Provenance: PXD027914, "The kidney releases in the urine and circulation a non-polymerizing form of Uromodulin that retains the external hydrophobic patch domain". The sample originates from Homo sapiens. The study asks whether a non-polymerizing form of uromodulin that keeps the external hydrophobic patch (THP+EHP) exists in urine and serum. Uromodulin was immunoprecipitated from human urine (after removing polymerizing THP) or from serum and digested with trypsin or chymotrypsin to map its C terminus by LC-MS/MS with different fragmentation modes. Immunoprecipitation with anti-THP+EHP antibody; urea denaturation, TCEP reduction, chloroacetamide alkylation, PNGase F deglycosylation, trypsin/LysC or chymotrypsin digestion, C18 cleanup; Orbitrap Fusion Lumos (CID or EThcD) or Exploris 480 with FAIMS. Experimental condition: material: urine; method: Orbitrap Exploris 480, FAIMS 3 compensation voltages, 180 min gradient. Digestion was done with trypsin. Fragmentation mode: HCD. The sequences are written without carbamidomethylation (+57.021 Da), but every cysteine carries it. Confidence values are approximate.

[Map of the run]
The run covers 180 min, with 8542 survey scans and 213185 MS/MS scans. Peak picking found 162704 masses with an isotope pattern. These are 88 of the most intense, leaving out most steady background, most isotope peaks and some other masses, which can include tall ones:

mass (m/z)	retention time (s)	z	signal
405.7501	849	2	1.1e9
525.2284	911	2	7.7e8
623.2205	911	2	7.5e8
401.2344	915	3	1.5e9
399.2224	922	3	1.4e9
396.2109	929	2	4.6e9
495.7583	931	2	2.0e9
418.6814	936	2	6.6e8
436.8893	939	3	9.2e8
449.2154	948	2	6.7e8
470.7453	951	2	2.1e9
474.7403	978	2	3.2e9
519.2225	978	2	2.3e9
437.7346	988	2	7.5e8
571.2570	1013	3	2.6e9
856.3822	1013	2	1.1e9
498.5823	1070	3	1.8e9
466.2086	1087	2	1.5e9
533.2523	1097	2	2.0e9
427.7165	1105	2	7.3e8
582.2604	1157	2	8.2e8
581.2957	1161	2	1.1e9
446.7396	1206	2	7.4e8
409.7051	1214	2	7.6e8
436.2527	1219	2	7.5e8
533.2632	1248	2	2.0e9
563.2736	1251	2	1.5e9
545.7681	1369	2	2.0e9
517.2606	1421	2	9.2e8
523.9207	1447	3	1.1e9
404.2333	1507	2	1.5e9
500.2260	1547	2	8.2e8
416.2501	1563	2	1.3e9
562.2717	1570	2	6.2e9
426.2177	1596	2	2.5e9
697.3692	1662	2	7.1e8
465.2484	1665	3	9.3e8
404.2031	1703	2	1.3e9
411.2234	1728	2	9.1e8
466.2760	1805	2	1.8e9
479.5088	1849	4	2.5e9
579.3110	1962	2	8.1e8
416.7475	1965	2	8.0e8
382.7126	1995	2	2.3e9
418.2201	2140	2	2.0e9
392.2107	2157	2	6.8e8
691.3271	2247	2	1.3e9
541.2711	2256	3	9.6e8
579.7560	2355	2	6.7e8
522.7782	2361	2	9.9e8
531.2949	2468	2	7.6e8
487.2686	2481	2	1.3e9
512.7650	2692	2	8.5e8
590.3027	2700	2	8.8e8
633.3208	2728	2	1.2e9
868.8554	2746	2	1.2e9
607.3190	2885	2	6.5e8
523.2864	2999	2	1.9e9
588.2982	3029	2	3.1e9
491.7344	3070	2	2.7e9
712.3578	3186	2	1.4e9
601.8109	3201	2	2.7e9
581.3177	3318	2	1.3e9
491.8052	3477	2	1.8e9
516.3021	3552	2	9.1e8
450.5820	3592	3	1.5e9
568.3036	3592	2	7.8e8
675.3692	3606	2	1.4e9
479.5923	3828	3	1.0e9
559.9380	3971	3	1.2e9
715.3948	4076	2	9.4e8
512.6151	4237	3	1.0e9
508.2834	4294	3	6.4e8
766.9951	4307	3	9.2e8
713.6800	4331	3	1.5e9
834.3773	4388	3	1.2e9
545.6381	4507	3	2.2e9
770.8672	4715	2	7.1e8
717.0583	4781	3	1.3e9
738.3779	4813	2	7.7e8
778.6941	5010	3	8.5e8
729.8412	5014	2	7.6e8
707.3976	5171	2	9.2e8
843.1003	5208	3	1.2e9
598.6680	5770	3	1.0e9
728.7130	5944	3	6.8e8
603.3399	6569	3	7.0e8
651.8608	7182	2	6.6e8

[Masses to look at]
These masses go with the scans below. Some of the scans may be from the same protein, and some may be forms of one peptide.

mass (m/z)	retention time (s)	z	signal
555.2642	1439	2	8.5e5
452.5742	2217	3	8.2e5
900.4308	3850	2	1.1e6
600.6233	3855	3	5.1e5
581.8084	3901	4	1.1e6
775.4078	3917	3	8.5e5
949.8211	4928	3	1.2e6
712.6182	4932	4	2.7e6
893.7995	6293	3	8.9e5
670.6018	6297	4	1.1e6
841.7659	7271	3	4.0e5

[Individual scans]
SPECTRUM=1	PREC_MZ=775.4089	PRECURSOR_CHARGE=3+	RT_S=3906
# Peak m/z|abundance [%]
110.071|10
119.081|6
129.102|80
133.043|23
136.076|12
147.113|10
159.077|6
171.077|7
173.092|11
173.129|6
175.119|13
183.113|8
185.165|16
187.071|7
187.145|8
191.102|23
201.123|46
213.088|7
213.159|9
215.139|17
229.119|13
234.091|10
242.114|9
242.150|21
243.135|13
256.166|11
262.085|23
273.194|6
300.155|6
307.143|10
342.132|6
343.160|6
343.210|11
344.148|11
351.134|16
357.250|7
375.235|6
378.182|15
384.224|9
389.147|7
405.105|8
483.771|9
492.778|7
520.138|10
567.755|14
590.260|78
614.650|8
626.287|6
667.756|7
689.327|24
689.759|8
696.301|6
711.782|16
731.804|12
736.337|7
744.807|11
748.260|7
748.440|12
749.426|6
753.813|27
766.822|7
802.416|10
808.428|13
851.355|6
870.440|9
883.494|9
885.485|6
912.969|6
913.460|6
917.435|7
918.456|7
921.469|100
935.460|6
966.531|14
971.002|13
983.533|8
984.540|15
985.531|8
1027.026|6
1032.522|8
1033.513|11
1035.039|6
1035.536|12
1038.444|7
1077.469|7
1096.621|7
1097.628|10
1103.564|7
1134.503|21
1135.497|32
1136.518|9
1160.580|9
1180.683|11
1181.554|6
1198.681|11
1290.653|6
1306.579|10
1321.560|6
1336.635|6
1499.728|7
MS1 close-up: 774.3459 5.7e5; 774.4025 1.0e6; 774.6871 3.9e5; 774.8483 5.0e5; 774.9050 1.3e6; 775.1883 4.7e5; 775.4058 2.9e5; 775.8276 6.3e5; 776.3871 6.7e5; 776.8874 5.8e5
Fragment assignments: [(175.119, "y1+"), (343.210, "y3+"), (808.428, "y14++"), (921.469, "y16++"), (971.002, "y17++"), (1035.039, "y18++"), (256.166, "b3+"), (384.224, "b4+"), (870.440, "b16++"), (983.533, "y8-H2O+"), (110.071, "immonium H"), (136.076, "immonium Y"), (1035.536, "y18++ isotope")]
Best match: AALQVPEHTAFGTRYPLEPAR [0.90]
From: Protocadherin-16 (DCHS1, Q96JQ0)
Apparently also in the isolation window: DIDECDIVPDACK (2+), giving y1+ 147.113, b2+ 229.119, y2+ 307.143, b3+ 344.148, y3+ 378.182, y5+ 590.260, y6+ 689.327, y7+ 802.416, y8+ 917.435, y9+ 1077.469

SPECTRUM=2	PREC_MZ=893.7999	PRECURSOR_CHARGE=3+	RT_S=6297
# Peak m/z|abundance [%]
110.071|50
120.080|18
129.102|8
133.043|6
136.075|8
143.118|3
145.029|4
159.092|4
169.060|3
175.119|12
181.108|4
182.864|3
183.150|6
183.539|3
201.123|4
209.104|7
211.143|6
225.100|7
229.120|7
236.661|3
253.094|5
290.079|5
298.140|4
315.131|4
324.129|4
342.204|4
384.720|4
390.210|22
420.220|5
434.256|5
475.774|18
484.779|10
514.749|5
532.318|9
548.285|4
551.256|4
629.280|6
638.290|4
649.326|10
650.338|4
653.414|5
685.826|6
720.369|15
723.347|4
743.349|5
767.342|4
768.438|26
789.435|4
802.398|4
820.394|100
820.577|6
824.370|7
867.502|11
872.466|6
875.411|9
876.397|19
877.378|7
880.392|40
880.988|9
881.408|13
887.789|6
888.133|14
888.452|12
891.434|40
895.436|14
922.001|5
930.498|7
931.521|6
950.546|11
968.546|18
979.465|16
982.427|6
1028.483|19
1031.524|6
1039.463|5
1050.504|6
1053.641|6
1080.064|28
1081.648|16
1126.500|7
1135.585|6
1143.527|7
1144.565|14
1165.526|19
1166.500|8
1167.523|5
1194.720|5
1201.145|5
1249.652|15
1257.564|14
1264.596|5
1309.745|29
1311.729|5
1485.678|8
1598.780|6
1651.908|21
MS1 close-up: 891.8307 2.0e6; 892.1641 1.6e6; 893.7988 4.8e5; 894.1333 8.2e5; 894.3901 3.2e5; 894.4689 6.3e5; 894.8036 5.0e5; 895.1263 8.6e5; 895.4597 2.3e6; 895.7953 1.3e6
Fragment assignments: [(175.119, "y1+"), (390.210, "y3+"), (723.347, "y6+"), (820.394, "y7+"), (891.434, "y8+"), (1028.483, "y9+"), (514.749, "y9++"), (1143.527, "y10+"), (1257.564, "y11+"), (629.280, "y11++"), (685.826, "y12++"), (1485.678, "y13+"), (743.349, "y13++"), (1598.780, "y14+"), (653.414, "b6+"), (768.438, "b7+"), (384.720, "b7++"), (867.502, "b8+"), (434.256, "b8++"), (968.546, "b9+"), (484.779, "b9++"), (1081.648, "b10+"), (1194.720, "b11+"), (1309.745, "b12+"), (1651.908, "b15+"), (930.498, "b17++"), (802.398, "y7-H2O+"), (1126.500, "y10-NH3+"), (950.546, "b9-H2O+"), (475.774, "b9-H2O++"), (532.318, "b10-H2O++"), (922.001, "b17-NH3++"), (1053.641, "a10+"), (887.789, "precursor-H2O+++"), (888.133, "precursor-NH3+++"), (181.108, "internal HA-CO"), (201.123, "internal VT"), (209.104, "internal HA"), (225.100, "internal DH-CO"), (229.120, "internal LD"), (253.094, "internal DH"), (324.129, "internal DHA"), (342.204, "internal LLD"), (110.071, "immonium H"), (120.080, "immonium F")]
Best match: RAQALLDVTLLDINDHAPAFN[Deamidated]QSR [0.95]
From: Protocadherin-16 (DCHS1, Q96JQ0)

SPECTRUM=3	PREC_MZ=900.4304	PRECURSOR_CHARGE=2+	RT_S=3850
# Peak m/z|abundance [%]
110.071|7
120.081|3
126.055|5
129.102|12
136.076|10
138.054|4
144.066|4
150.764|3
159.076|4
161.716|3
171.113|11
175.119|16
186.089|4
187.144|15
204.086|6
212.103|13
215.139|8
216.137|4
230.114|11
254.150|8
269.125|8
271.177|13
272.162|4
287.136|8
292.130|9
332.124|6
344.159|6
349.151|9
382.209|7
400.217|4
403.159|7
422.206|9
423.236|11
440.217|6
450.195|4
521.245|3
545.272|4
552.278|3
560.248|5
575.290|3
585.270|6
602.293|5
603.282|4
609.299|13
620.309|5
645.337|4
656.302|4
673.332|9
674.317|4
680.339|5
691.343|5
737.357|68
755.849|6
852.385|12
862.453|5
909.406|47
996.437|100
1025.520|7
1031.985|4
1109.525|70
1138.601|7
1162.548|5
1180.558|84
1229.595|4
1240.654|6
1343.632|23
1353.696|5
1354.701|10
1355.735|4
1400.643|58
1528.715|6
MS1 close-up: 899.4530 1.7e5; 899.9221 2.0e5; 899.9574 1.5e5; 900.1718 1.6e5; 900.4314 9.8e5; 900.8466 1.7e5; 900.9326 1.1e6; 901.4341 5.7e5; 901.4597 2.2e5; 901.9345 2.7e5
Fragment assignments: [(175.119, "y1+"), (423.236, "y3+"), (552.278, "y4+"), (609.299, "y5+"), (680.339, "y6+"), (737.357, "y7+"), (852.385, "y8+"), (909.406, "y9+"), (996.437, "y10+"), (1109.525, "y11+"), (1180.558, "y12+"), (1343.632, "y13+"), (1400.643, "y14+"), (1528.715, "y15+"), (171.113, "b2+"), (272.162, "b3+"), (400.217, "b4+"), (620.309, "b6+"), (691.343, "b7+"), (1162.548, "y12-H2O+"), (755.849, "y15-H2O++"), (254.150, "b3-H2O+"), (382.209, "b4-H2O+"), (440.217, "b5-NH3+"), (602.293, "b6-H2O+"), (603.282, "b6-NH3+"), (673.332, "b7-H2O+"), (674.317, "b7-NH3+"), (159.076, "internal GT"), (186.089, "internal QG"), (212.103, "internal TQ-H2O"), (230.114, "internal TQ"), (269.125, "internal GTQ-H2O"), (287.136, "internal GTQ"), (292.130, "internal GYA"), (344.159, "internal GTQG"), (349.151, "internal QGY"), (120.081, "immonium F"), (136.076, "immonium Y")]
Best match: LGTQGYALSGDGAGETFR [0.99]
From: Protocadherin-16 (DCHS1, Q96JQ0)

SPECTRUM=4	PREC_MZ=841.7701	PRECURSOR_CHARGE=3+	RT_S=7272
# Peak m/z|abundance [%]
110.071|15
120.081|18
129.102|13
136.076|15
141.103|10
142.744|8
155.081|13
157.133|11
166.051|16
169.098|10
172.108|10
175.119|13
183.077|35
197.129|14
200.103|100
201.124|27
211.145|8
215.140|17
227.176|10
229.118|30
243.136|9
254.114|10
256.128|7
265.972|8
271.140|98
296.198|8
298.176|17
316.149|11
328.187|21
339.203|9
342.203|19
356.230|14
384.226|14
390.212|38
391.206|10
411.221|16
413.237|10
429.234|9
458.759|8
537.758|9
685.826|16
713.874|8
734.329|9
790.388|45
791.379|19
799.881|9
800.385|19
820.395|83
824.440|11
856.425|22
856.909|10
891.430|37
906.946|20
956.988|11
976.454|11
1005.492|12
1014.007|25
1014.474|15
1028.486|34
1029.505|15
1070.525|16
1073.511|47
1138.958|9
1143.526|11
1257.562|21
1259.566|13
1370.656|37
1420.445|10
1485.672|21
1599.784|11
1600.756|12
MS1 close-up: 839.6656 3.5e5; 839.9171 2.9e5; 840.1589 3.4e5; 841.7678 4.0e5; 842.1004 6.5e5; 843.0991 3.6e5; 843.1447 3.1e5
Relative to scan 2, the neutral mass is about 156.09 Da lighter. Shared peaks include scan 2's y3+, y7+, y8+, y9+, y10+, y11+, y12++ and y13+.
Fragment assignments: [(175.119, "y1+"), (390.212, "y3+"), (820.395, "y7+"), (891.430, "y8+"), (1028.486, "y9+"), (1143.526, "y10+"), (1257.562, "y11+"), (1370.656, "y12+"), (685.826, "y12++"), (1485.672, "y13+"), (799.881, "y14++"), (856.425, "y15++"), (906.946, "y16++"), (1014.007, "y18++"), (1070.525, "y19++"), (200.103, "b2+"), (271.140, "b3+"), (384.226, "b4+"), (734.329, "y13-H2O++"), (791.379, "y14-NH3++"), (1005.492, "y18-NH3++"), (183.077, "b2-NH3+"), (254.114, "b3-NH3+"), (172.108, "a2+"), (356.230, "a4+"), (141.103, "internal AP-CO"), (169.098, "internal AP"), (197.129, "internal TL-H2O"), (201.124, "internal VT"), (215.140, "internal TL"), (227.176, "internal LL"), (229.118, "internal LD"), (316.149, "internal DVT"), (328.187, "internal LDV"), (342.203, "internal LLD"), (413.237, "internal ALLD"), (429.234, "internal LDVT"), (110.071, "immonium H"), (120.081, "immonium F")]
Best match: AQALLDVTLLDINDHAPAFN[Deamidated]QSR [0.95]
From: Protocadherin-16 (DCHS1, Q96JQ0)

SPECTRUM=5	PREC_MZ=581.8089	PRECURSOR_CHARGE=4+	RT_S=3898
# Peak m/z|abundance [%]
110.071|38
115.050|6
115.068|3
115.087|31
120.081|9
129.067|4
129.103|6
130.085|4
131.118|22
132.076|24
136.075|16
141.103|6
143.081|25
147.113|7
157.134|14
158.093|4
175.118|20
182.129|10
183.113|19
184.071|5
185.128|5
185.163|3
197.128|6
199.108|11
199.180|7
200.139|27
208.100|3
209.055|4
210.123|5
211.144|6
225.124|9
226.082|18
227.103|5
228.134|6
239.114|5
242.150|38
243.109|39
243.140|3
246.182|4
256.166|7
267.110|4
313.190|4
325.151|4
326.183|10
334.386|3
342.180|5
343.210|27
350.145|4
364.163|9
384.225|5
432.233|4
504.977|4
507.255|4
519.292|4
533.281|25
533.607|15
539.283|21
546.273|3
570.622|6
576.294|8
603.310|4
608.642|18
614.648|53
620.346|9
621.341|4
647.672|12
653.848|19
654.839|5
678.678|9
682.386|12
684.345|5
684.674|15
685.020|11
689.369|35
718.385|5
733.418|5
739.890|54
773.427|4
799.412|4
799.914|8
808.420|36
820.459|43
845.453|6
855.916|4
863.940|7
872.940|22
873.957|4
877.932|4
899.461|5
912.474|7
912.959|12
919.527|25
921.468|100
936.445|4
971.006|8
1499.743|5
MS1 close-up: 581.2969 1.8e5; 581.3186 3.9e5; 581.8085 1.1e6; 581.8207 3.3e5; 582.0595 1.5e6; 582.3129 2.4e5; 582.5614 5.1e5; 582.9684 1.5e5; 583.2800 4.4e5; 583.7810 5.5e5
Same neutral mass as scan 1, at another charge and at about the same time. Recurring here: scan 1's b3+, b4+, y1+, y3+, y14++, y16++ and y17++.
Fragment assignments: [(175.118, "y1+"), (343.210, "y3+"), (682.386, "y6+"), (845.453, "y7+"), (653.848, "y11++"), (689.369, "y12++"), (739.890, "y13++"), (808.420, "y14++"), (539.283, "y14+++"), (872.940, "y15++"), (921.468, "y16++"), (614.648, "y16+++"), (971.006, "y17++"), (647.672, "y17+++"), (143.081, "b2+"), (256.166, "b3+"), (384.225, "b4+"), (158.093, "y1-NH3+"), (115.068, "y2-NH3++"), (326.183, "y3-NH3+"), (799.412, "y14-H2O++"), (799.914, "y14-NH3++"), (863.940, "y15-H2O++"), (912.959, "y16-NH3++"), (115.087, "a2+"), (157.134, "internal AL-CO"), (185.128, "internal AL"), (197.128, "internal VP"), (199.108, "internal PE-CO"), (200.139, "internal QV-CO"), (211.144, "internal PL"), (227.103, "internal PE"), (228.134, "internal QV"), (239.114, "internal HT"), (242.150, "internal LQ"), (267.110, "internal EH"), (364.163, "internal PEH"), (110.071, "immonium H"), (120.081, "immonium F"), (136.075, "immonium Y")]
Best match: AALQVPEHTAFGTRYPLEPAR [0.99]
From: Protocadherin-16 (DCHS1, Q96JQ0)

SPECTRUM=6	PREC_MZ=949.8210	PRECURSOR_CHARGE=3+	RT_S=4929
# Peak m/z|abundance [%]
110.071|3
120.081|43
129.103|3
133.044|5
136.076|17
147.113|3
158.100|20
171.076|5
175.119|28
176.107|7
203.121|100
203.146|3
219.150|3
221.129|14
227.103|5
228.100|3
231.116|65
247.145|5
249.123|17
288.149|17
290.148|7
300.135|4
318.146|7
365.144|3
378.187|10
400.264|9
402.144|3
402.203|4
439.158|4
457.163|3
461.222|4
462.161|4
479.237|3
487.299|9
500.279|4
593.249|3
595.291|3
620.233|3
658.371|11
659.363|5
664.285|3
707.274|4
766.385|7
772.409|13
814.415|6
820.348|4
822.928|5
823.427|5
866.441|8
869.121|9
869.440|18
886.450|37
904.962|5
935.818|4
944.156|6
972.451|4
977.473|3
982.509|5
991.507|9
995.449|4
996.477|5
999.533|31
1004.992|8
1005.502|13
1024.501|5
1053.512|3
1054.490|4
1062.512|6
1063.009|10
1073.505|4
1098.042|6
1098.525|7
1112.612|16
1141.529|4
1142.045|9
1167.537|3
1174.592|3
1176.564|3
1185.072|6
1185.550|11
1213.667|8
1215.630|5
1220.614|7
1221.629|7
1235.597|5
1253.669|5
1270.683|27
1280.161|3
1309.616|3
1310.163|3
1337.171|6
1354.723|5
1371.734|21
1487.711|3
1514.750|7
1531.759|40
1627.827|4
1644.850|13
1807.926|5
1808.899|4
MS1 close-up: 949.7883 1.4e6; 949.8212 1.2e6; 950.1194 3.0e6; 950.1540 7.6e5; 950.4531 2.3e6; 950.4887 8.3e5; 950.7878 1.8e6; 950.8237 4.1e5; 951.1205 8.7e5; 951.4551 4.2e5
Fragment assignments: nothing assigned
Best match: no reliable match

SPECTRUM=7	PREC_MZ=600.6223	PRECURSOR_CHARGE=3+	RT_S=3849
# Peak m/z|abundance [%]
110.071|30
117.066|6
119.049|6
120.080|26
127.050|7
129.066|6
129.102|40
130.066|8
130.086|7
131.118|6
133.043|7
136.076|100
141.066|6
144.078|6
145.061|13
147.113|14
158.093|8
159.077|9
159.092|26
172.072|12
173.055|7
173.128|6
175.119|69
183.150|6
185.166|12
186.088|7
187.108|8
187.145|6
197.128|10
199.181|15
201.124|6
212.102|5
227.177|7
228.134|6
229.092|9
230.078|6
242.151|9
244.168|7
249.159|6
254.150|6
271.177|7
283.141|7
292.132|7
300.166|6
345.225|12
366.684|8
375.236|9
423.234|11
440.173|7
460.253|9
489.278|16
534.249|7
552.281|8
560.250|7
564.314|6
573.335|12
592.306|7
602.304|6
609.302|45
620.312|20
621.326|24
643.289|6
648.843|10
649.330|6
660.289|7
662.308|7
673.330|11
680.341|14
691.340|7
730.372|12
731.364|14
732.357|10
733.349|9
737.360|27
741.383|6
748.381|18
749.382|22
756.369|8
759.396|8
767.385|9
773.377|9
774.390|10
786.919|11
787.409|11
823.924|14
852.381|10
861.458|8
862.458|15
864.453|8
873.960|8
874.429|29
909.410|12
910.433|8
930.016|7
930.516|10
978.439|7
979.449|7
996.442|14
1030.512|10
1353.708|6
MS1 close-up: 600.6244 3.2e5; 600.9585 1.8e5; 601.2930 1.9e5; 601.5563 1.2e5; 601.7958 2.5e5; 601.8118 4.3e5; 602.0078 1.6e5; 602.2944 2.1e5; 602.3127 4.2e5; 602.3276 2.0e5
The same neutral mass as scan 3, at another charge and at about the same time. The peaks in common include that scan's y3+, y4+, y5+, y6+, y7+, y8+, y9+ and y10+.
Fragment assignments: [(175.119, "y1+"), (423.234, "y3+"), (552.281, "y4+"), (609.302, "y5+"), (680.341, "y6+"), (737.360, "y7+"), (852.381, "y8+"), (909.410, "y9+"), (996.442, "y10+"), (620.312, "b6+"), (691.340, "b7+"), (158.093, "y1-NH3+"), (978.439, "y10-H2O+"), (254.150, "b3-H2O+"), (602.304, "b6-H2O+"), (673.330, "b7-H2O+"), (787.409, "b8-NH3+"), (874.429, "b9-NH3+"), (244.168, "a3+"), (186.088, "internal GAG"), (292.132, "internal GYA"), (120.080, "immonium F"), (136.076, "immonium Y"), (979.449, "y10-H2O+ isotope")]
Best match: LGTQGYALSGDGAGETFR [0.99]
From: Protocadherin-16 (DCHS1, Q96JQ0)
Apparently also in the isolation window: DNSKNTLYLQMNSLR (3+), giving b2+ 230.078, y3+ 375.236, y4+ 489.278, y6+ 748.381, b7+ 773.377, y7+ 861.458

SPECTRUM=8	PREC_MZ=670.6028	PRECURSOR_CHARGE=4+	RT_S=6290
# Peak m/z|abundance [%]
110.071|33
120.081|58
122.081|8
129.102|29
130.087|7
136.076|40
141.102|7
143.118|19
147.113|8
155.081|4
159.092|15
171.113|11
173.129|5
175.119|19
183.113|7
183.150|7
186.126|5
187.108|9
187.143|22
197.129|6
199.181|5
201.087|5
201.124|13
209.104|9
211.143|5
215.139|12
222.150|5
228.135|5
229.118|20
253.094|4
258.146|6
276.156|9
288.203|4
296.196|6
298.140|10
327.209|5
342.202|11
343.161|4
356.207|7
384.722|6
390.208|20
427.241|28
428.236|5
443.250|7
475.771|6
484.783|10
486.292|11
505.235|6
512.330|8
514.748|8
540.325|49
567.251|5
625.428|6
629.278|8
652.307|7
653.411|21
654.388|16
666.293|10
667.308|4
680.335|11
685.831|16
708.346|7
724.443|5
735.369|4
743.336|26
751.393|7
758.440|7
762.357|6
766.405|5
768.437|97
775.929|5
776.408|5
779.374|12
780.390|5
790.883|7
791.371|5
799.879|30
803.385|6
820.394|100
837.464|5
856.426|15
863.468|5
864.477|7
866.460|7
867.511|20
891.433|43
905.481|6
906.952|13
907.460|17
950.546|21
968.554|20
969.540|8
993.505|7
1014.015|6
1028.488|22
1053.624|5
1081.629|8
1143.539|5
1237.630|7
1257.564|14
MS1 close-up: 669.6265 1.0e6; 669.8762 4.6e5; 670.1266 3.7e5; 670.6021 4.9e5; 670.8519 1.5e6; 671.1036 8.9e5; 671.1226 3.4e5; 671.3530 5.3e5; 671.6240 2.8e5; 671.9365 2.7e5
The same neutral mass as scan 2, in a different charge state and at about the same time. The peaks in common include scan 2's y8+, y9+, y9++, y10+, y11+, y11++, y12++ and y13++.
Fragment assignments: [(175.119, "y1+"), (390.208, "y3+"), (505.235, "y4+"), (652.307, "y5+"), (820.394, "y7+"), (891.433, "y8+"), (1028.488, "y9+"), (514.748, "y9++"), (1143.539, "y10+"), (1257.564, "y11+"), (629.278, "y11++"), (685.831, "y12++"), (743.336, "y13++"), (799.879, "y14++"), (856.426, "y15++"), (906.952, "y16++"), (1014.015, "y18++"), (356.207, "b3+"), (427.241, "b4+"), (540.325, "b5+"), (653.411, "b6+"), (327.209, "b6++"), (768.437, "b7+"), (384.722, "b7++"), (867.511, "b8+"), (968.554, "b9+"), (484.783, "b9++"), (1081.629, "b10+"), (790.883, "y14-H2O++"), (791.371, "y14-NH3++"), (950.546, "b9-H2O+"), (475.771, "b9-H2O++"), (512.330, "a5+"), (173.129, "internal VT-CO"), (183.113, "internal VT-H2O"), (187.143, "internal TL-CO"), (197.129, "internal TL-H2O"), (201.124, "internal VT"), (209.104, "internal HA"), (215.139, "internal TL"), (228.135, "internal IN"), (229.118, "internal LD"), (253.094, "internal DH"), (342.202, "internal LLD"), (343.161, "internal DIN"), (443.250, "internal TLLD"), (110.071, "immonium H"), (120.081, "immonium F"), (907.460, "y16++ isotope")]
Best match: RAQALLDVTLLDINDHAPAFN[Deamidated]QSR [0.95]
From: Protocadherin-16 (DCHS1, Q96JQ0)

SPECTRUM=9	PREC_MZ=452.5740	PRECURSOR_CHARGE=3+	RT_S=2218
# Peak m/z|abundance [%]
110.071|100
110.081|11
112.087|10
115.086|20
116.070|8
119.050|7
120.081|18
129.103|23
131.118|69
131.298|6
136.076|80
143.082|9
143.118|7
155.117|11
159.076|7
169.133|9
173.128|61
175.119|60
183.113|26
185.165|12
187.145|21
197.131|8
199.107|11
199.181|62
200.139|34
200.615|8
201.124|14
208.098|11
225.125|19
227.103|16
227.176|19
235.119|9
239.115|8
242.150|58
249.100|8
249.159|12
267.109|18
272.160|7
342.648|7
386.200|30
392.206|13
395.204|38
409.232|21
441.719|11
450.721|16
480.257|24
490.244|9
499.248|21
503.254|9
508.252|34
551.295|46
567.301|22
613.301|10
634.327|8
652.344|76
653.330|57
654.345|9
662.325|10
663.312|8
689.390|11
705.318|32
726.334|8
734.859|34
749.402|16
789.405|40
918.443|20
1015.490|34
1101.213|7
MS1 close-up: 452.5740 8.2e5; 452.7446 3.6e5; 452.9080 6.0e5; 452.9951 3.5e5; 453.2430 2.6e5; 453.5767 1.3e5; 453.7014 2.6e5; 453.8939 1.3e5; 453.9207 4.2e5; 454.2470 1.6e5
Fragment assignments: [(175.119, "y1+"), (480.257, "y4+"), (551.295, "y5+"), (652.344, "y6+"), (789.405, "y7+"), (395.204, "y7++"), (918.443, "y8+"), (1015.490, "y9+"), (508.252, "y9++"), (242.150, "b2+"), (634.327, "y6-H2O+"), (386.200, "y7-H2O++"), (450.721, "y8-H2O++"), (499.248, "y9-H2O++"), (613.301, "y11-NH3++"), (225.125, "b2-NH3+"), (159.076, "internal GT"), (169.133, "internal VP-CO"), (197.131, "internal VP"), (199.107, "internal PE-CO"), (227.103, "internal PE"), (239.115, "internal HT"), (249.100, "internal EH-H2O"), (267.109, "internal EH"), (110.071, "immonium H"), (112.087, "immonium R-NH3"), (120.081, "immonium F")]
Best match: LQVPEHTAFGTR [0.99]
From: Protocadherin-16 (DCHS1, Q96JQ0)

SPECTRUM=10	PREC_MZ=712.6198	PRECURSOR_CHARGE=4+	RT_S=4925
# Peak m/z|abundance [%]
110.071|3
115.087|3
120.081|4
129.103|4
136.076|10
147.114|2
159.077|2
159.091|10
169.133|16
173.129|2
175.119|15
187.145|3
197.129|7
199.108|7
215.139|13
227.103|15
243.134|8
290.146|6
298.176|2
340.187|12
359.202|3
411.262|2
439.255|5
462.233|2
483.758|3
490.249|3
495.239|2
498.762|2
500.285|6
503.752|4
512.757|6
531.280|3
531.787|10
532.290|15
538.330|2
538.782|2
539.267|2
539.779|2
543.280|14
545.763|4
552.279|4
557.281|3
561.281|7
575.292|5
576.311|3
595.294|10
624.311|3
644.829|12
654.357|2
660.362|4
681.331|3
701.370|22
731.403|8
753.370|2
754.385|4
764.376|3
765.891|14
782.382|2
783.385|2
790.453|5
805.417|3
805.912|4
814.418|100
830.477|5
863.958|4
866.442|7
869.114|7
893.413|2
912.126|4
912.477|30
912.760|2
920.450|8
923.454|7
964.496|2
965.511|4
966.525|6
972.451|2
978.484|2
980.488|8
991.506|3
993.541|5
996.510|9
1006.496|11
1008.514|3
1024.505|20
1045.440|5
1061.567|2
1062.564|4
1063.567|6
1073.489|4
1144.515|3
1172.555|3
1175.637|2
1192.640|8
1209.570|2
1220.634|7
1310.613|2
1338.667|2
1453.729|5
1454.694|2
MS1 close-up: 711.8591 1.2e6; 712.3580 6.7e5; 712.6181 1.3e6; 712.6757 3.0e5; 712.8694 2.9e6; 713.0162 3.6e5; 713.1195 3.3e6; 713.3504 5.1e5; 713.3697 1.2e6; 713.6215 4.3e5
Fragment assignments: [(175.119, "y1+"), (290.146, "y2+"), (575.292, "y4+"), (495.239, "y8++"), (545.763, "y9++"), (595.294, "y10++"), (644.829, "y11++"), (701.370, "y12++"), (765.891, "y13++"), (814.418, "y14++"), (543.280, "y14+++"), (863.958, "y15++"), (576.311, "y15+++"), (912.477, "y16++"), (991.506, "y18++"), (869.114, "y24+++"), (912.126, "y25+++"), (243.134, "b2+"), (500.285, "b4+"), (654.357, "b6+"), (866.442, "b8+"), (923.454, "b9+"), (462.233, "b9++"), (1024.505, "b10+"), (512.757, "b10++"), (561.281, "b11++"), (1220.634, "b12+"), (557.281, "y4-H2O+"), (972.451, "y8-NH3+"), (1073.489, "y9-NH3+"), (1172.555, "y10-NH3+"), (805.417, "y14-H2O++"), (805.912, "y14-NH3++"), (1006.496, "b10-H2O+"), (503.752, "b10-H2O++"), (552.279, "b11-H2O++"), (215.139, "a2+"), (996.510, "a10+"), (1192.640, "a12+"), (159.077, "internal GT"), (169.133, "internal PV-CO"), (197.129, "internal PV"), (199.108, "internal TP"), (227.103, "internal PE"), (298.176, "internal TPV"), (340.187, "internal PEL"), (439.255, "internal VPEL")]
Best match: LETRPGPDGTPVPELVVTGELDREN[Deamidated]R [0.99]
From: Protocadherin-16 (DCHS1, Q96JQ0)

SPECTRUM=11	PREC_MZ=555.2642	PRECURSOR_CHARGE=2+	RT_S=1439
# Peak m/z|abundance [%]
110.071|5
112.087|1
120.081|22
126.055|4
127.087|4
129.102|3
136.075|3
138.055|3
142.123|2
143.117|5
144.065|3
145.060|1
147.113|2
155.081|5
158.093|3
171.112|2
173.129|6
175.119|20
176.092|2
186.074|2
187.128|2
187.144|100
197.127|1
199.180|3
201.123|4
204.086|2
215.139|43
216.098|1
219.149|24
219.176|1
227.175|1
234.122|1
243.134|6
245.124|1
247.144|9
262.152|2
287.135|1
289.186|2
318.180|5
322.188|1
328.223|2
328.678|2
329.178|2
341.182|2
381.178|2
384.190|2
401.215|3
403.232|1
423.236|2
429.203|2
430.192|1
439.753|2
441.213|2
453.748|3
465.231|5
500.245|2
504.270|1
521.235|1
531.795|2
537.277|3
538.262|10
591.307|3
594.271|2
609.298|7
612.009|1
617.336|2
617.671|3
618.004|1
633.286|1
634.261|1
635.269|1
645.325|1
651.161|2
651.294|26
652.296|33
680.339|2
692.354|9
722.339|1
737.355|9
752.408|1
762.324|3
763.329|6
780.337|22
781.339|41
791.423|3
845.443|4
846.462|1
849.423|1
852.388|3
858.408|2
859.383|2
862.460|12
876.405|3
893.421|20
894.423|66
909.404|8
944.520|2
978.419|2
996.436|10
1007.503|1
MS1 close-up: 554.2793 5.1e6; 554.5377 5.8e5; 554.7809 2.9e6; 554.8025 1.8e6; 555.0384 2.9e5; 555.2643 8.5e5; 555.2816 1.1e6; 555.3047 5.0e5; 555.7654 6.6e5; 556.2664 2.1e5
Relative to scan 7, the neutral mass is about 690.33 Da lighter. The peaks in common include that scan's y1+, y3+, y5+, y6+, y7+, y8+, y9+ and y10+.
Fragment assignments: [(175.119, "y1+"), (322.188, "y2+"), (423.236, "y3+"), (609.298, "y5+"), (680.339, "y6+"), (737.355, "y7+"), (852.388, "y8+"), (909.404, "y9+"), (996.436, "y10+"), (201.123, "b2+"), (430.192, "b5+"), (158.093, "y1-NH3+"), (978.419, "y10-H2O+"), (173.129, "a2+"), (112.087, "immonium R-NH3"), (120.081, "immonium F")]
Best match: LSGDGAGETFR [0.90]
From: Protocadherin-16 (DCHS1, Q96JQ0)

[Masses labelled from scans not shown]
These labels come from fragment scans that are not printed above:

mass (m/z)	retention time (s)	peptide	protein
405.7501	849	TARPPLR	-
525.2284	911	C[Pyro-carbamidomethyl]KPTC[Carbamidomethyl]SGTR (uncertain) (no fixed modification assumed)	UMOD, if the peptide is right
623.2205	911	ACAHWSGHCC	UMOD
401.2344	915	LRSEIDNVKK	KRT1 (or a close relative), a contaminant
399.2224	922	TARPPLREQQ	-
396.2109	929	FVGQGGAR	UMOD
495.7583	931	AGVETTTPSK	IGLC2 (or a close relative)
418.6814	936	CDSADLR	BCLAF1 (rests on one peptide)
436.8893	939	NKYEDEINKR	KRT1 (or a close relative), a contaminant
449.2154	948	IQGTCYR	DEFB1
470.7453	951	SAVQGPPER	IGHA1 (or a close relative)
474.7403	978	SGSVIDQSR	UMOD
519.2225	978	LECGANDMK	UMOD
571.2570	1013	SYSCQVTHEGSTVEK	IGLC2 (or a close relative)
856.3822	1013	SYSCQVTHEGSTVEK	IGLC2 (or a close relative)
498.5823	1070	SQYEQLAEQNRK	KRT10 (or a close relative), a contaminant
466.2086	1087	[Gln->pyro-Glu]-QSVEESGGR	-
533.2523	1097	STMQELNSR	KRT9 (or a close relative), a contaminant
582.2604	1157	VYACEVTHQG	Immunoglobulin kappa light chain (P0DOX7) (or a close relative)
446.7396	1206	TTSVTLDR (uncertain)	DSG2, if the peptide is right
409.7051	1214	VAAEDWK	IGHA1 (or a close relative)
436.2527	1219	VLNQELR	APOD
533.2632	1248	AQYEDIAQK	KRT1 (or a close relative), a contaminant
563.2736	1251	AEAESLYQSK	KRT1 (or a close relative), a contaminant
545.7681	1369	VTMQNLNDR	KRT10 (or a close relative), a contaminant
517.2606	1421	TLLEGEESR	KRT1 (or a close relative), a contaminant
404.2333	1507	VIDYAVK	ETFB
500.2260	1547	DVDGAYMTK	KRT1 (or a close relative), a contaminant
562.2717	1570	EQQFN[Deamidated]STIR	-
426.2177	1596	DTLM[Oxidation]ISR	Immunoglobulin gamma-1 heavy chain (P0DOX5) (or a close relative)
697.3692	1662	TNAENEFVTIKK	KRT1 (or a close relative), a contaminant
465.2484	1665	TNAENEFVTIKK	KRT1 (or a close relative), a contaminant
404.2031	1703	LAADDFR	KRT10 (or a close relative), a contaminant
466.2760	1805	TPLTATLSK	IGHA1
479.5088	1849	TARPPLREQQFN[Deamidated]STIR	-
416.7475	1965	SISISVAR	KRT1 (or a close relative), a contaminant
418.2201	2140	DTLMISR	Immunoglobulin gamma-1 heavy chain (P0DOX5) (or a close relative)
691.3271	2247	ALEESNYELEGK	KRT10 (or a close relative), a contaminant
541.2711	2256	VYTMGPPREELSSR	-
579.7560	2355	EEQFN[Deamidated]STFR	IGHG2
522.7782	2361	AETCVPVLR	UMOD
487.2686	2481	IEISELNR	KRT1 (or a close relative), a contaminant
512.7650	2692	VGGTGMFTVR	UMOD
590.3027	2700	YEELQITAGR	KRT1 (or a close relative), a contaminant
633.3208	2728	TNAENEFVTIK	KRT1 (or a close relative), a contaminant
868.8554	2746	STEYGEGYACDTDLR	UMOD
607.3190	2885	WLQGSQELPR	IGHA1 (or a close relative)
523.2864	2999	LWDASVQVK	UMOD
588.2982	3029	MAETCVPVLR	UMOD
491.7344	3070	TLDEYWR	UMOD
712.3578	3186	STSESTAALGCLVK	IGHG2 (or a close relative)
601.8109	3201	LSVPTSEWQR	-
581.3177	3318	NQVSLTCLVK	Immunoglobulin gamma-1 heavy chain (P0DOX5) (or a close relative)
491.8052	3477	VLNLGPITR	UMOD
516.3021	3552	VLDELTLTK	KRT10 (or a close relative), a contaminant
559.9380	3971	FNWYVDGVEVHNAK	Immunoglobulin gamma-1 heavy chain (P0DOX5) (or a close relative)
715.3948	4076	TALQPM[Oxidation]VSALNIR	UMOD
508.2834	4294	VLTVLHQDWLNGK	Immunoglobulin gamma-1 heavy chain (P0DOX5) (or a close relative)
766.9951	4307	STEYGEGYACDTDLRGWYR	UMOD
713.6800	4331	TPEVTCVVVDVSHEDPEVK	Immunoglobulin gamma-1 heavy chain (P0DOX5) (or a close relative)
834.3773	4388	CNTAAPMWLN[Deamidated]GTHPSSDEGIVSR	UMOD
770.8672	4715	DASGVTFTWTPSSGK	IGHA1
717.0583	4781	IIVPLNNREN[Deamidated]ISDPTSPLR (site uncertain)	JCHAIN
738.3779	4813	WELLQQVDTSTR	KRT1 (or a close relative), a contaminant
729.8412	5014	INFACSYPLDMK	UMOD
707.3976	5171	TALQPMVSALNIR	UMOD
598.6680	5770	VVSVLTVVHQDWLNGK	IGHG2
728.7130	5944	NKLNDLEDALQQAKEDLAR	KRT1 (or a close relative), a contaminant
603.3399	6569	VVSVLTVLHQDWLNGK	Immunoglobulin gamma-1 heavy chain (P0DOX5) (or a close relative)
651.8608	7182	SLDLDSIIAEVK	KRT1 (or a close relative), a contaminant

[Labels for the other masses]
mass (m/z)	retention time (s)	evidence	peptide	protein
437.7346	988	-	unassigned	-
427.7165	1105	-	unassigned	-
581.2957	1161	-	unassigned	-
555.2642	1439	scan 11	LSGDGAGETFR	DCHS1
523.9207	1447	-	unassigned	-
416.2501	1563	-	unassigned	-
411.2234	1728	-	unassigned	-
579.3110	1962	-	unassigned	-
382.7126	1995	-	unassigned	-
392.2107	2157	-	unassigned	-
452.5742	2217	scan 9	LQVPEHTAFGTR	DCHS1
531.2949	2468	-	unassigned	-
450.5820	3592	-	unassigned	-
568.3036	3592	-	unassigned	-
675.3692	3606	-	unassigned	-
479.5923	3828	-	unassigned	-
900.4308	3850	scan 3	LGTQGYALSGDGAGETFR	DCHS1
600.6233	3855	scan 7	LGTQGYALSGDGAGETFR	DCHS1
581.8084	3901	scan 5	AALQVPEHTAFGTRYPLEPAR	DCHS1
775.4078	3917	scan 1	AALQVPEHTAFGTRYPLEPAR	DCHS1
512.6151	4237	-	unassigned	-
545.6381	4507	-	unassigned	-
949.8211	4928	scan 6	unassigned	-
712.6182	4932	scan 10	LETRPGPDGTPVPELVVTGELDREN[Deamidated]R	DCHS1
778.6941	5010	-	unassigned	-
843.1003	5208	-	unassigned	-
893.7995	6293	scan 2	RAQALLDVTLLDINDHAPAFN[Deamidated]QSR	DCHS1
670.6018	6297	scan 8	RAQALLDVTLLDINDHAPAFN[Deamidated]QSR	DCHS1
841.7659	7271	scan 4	AQALLDVTLLDINDHAPAFN[Deamidated]QSR	DCHS1

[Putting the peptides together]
- Scans 1, 2, 3, 4, 5, 7, 8, 9, 10 and 11: 7 peptides of Protocadherin-16 (DCHS1, Q96JQ0). These scans cover residues 148-168, 175-218 and 236-259 of its 3298 residues.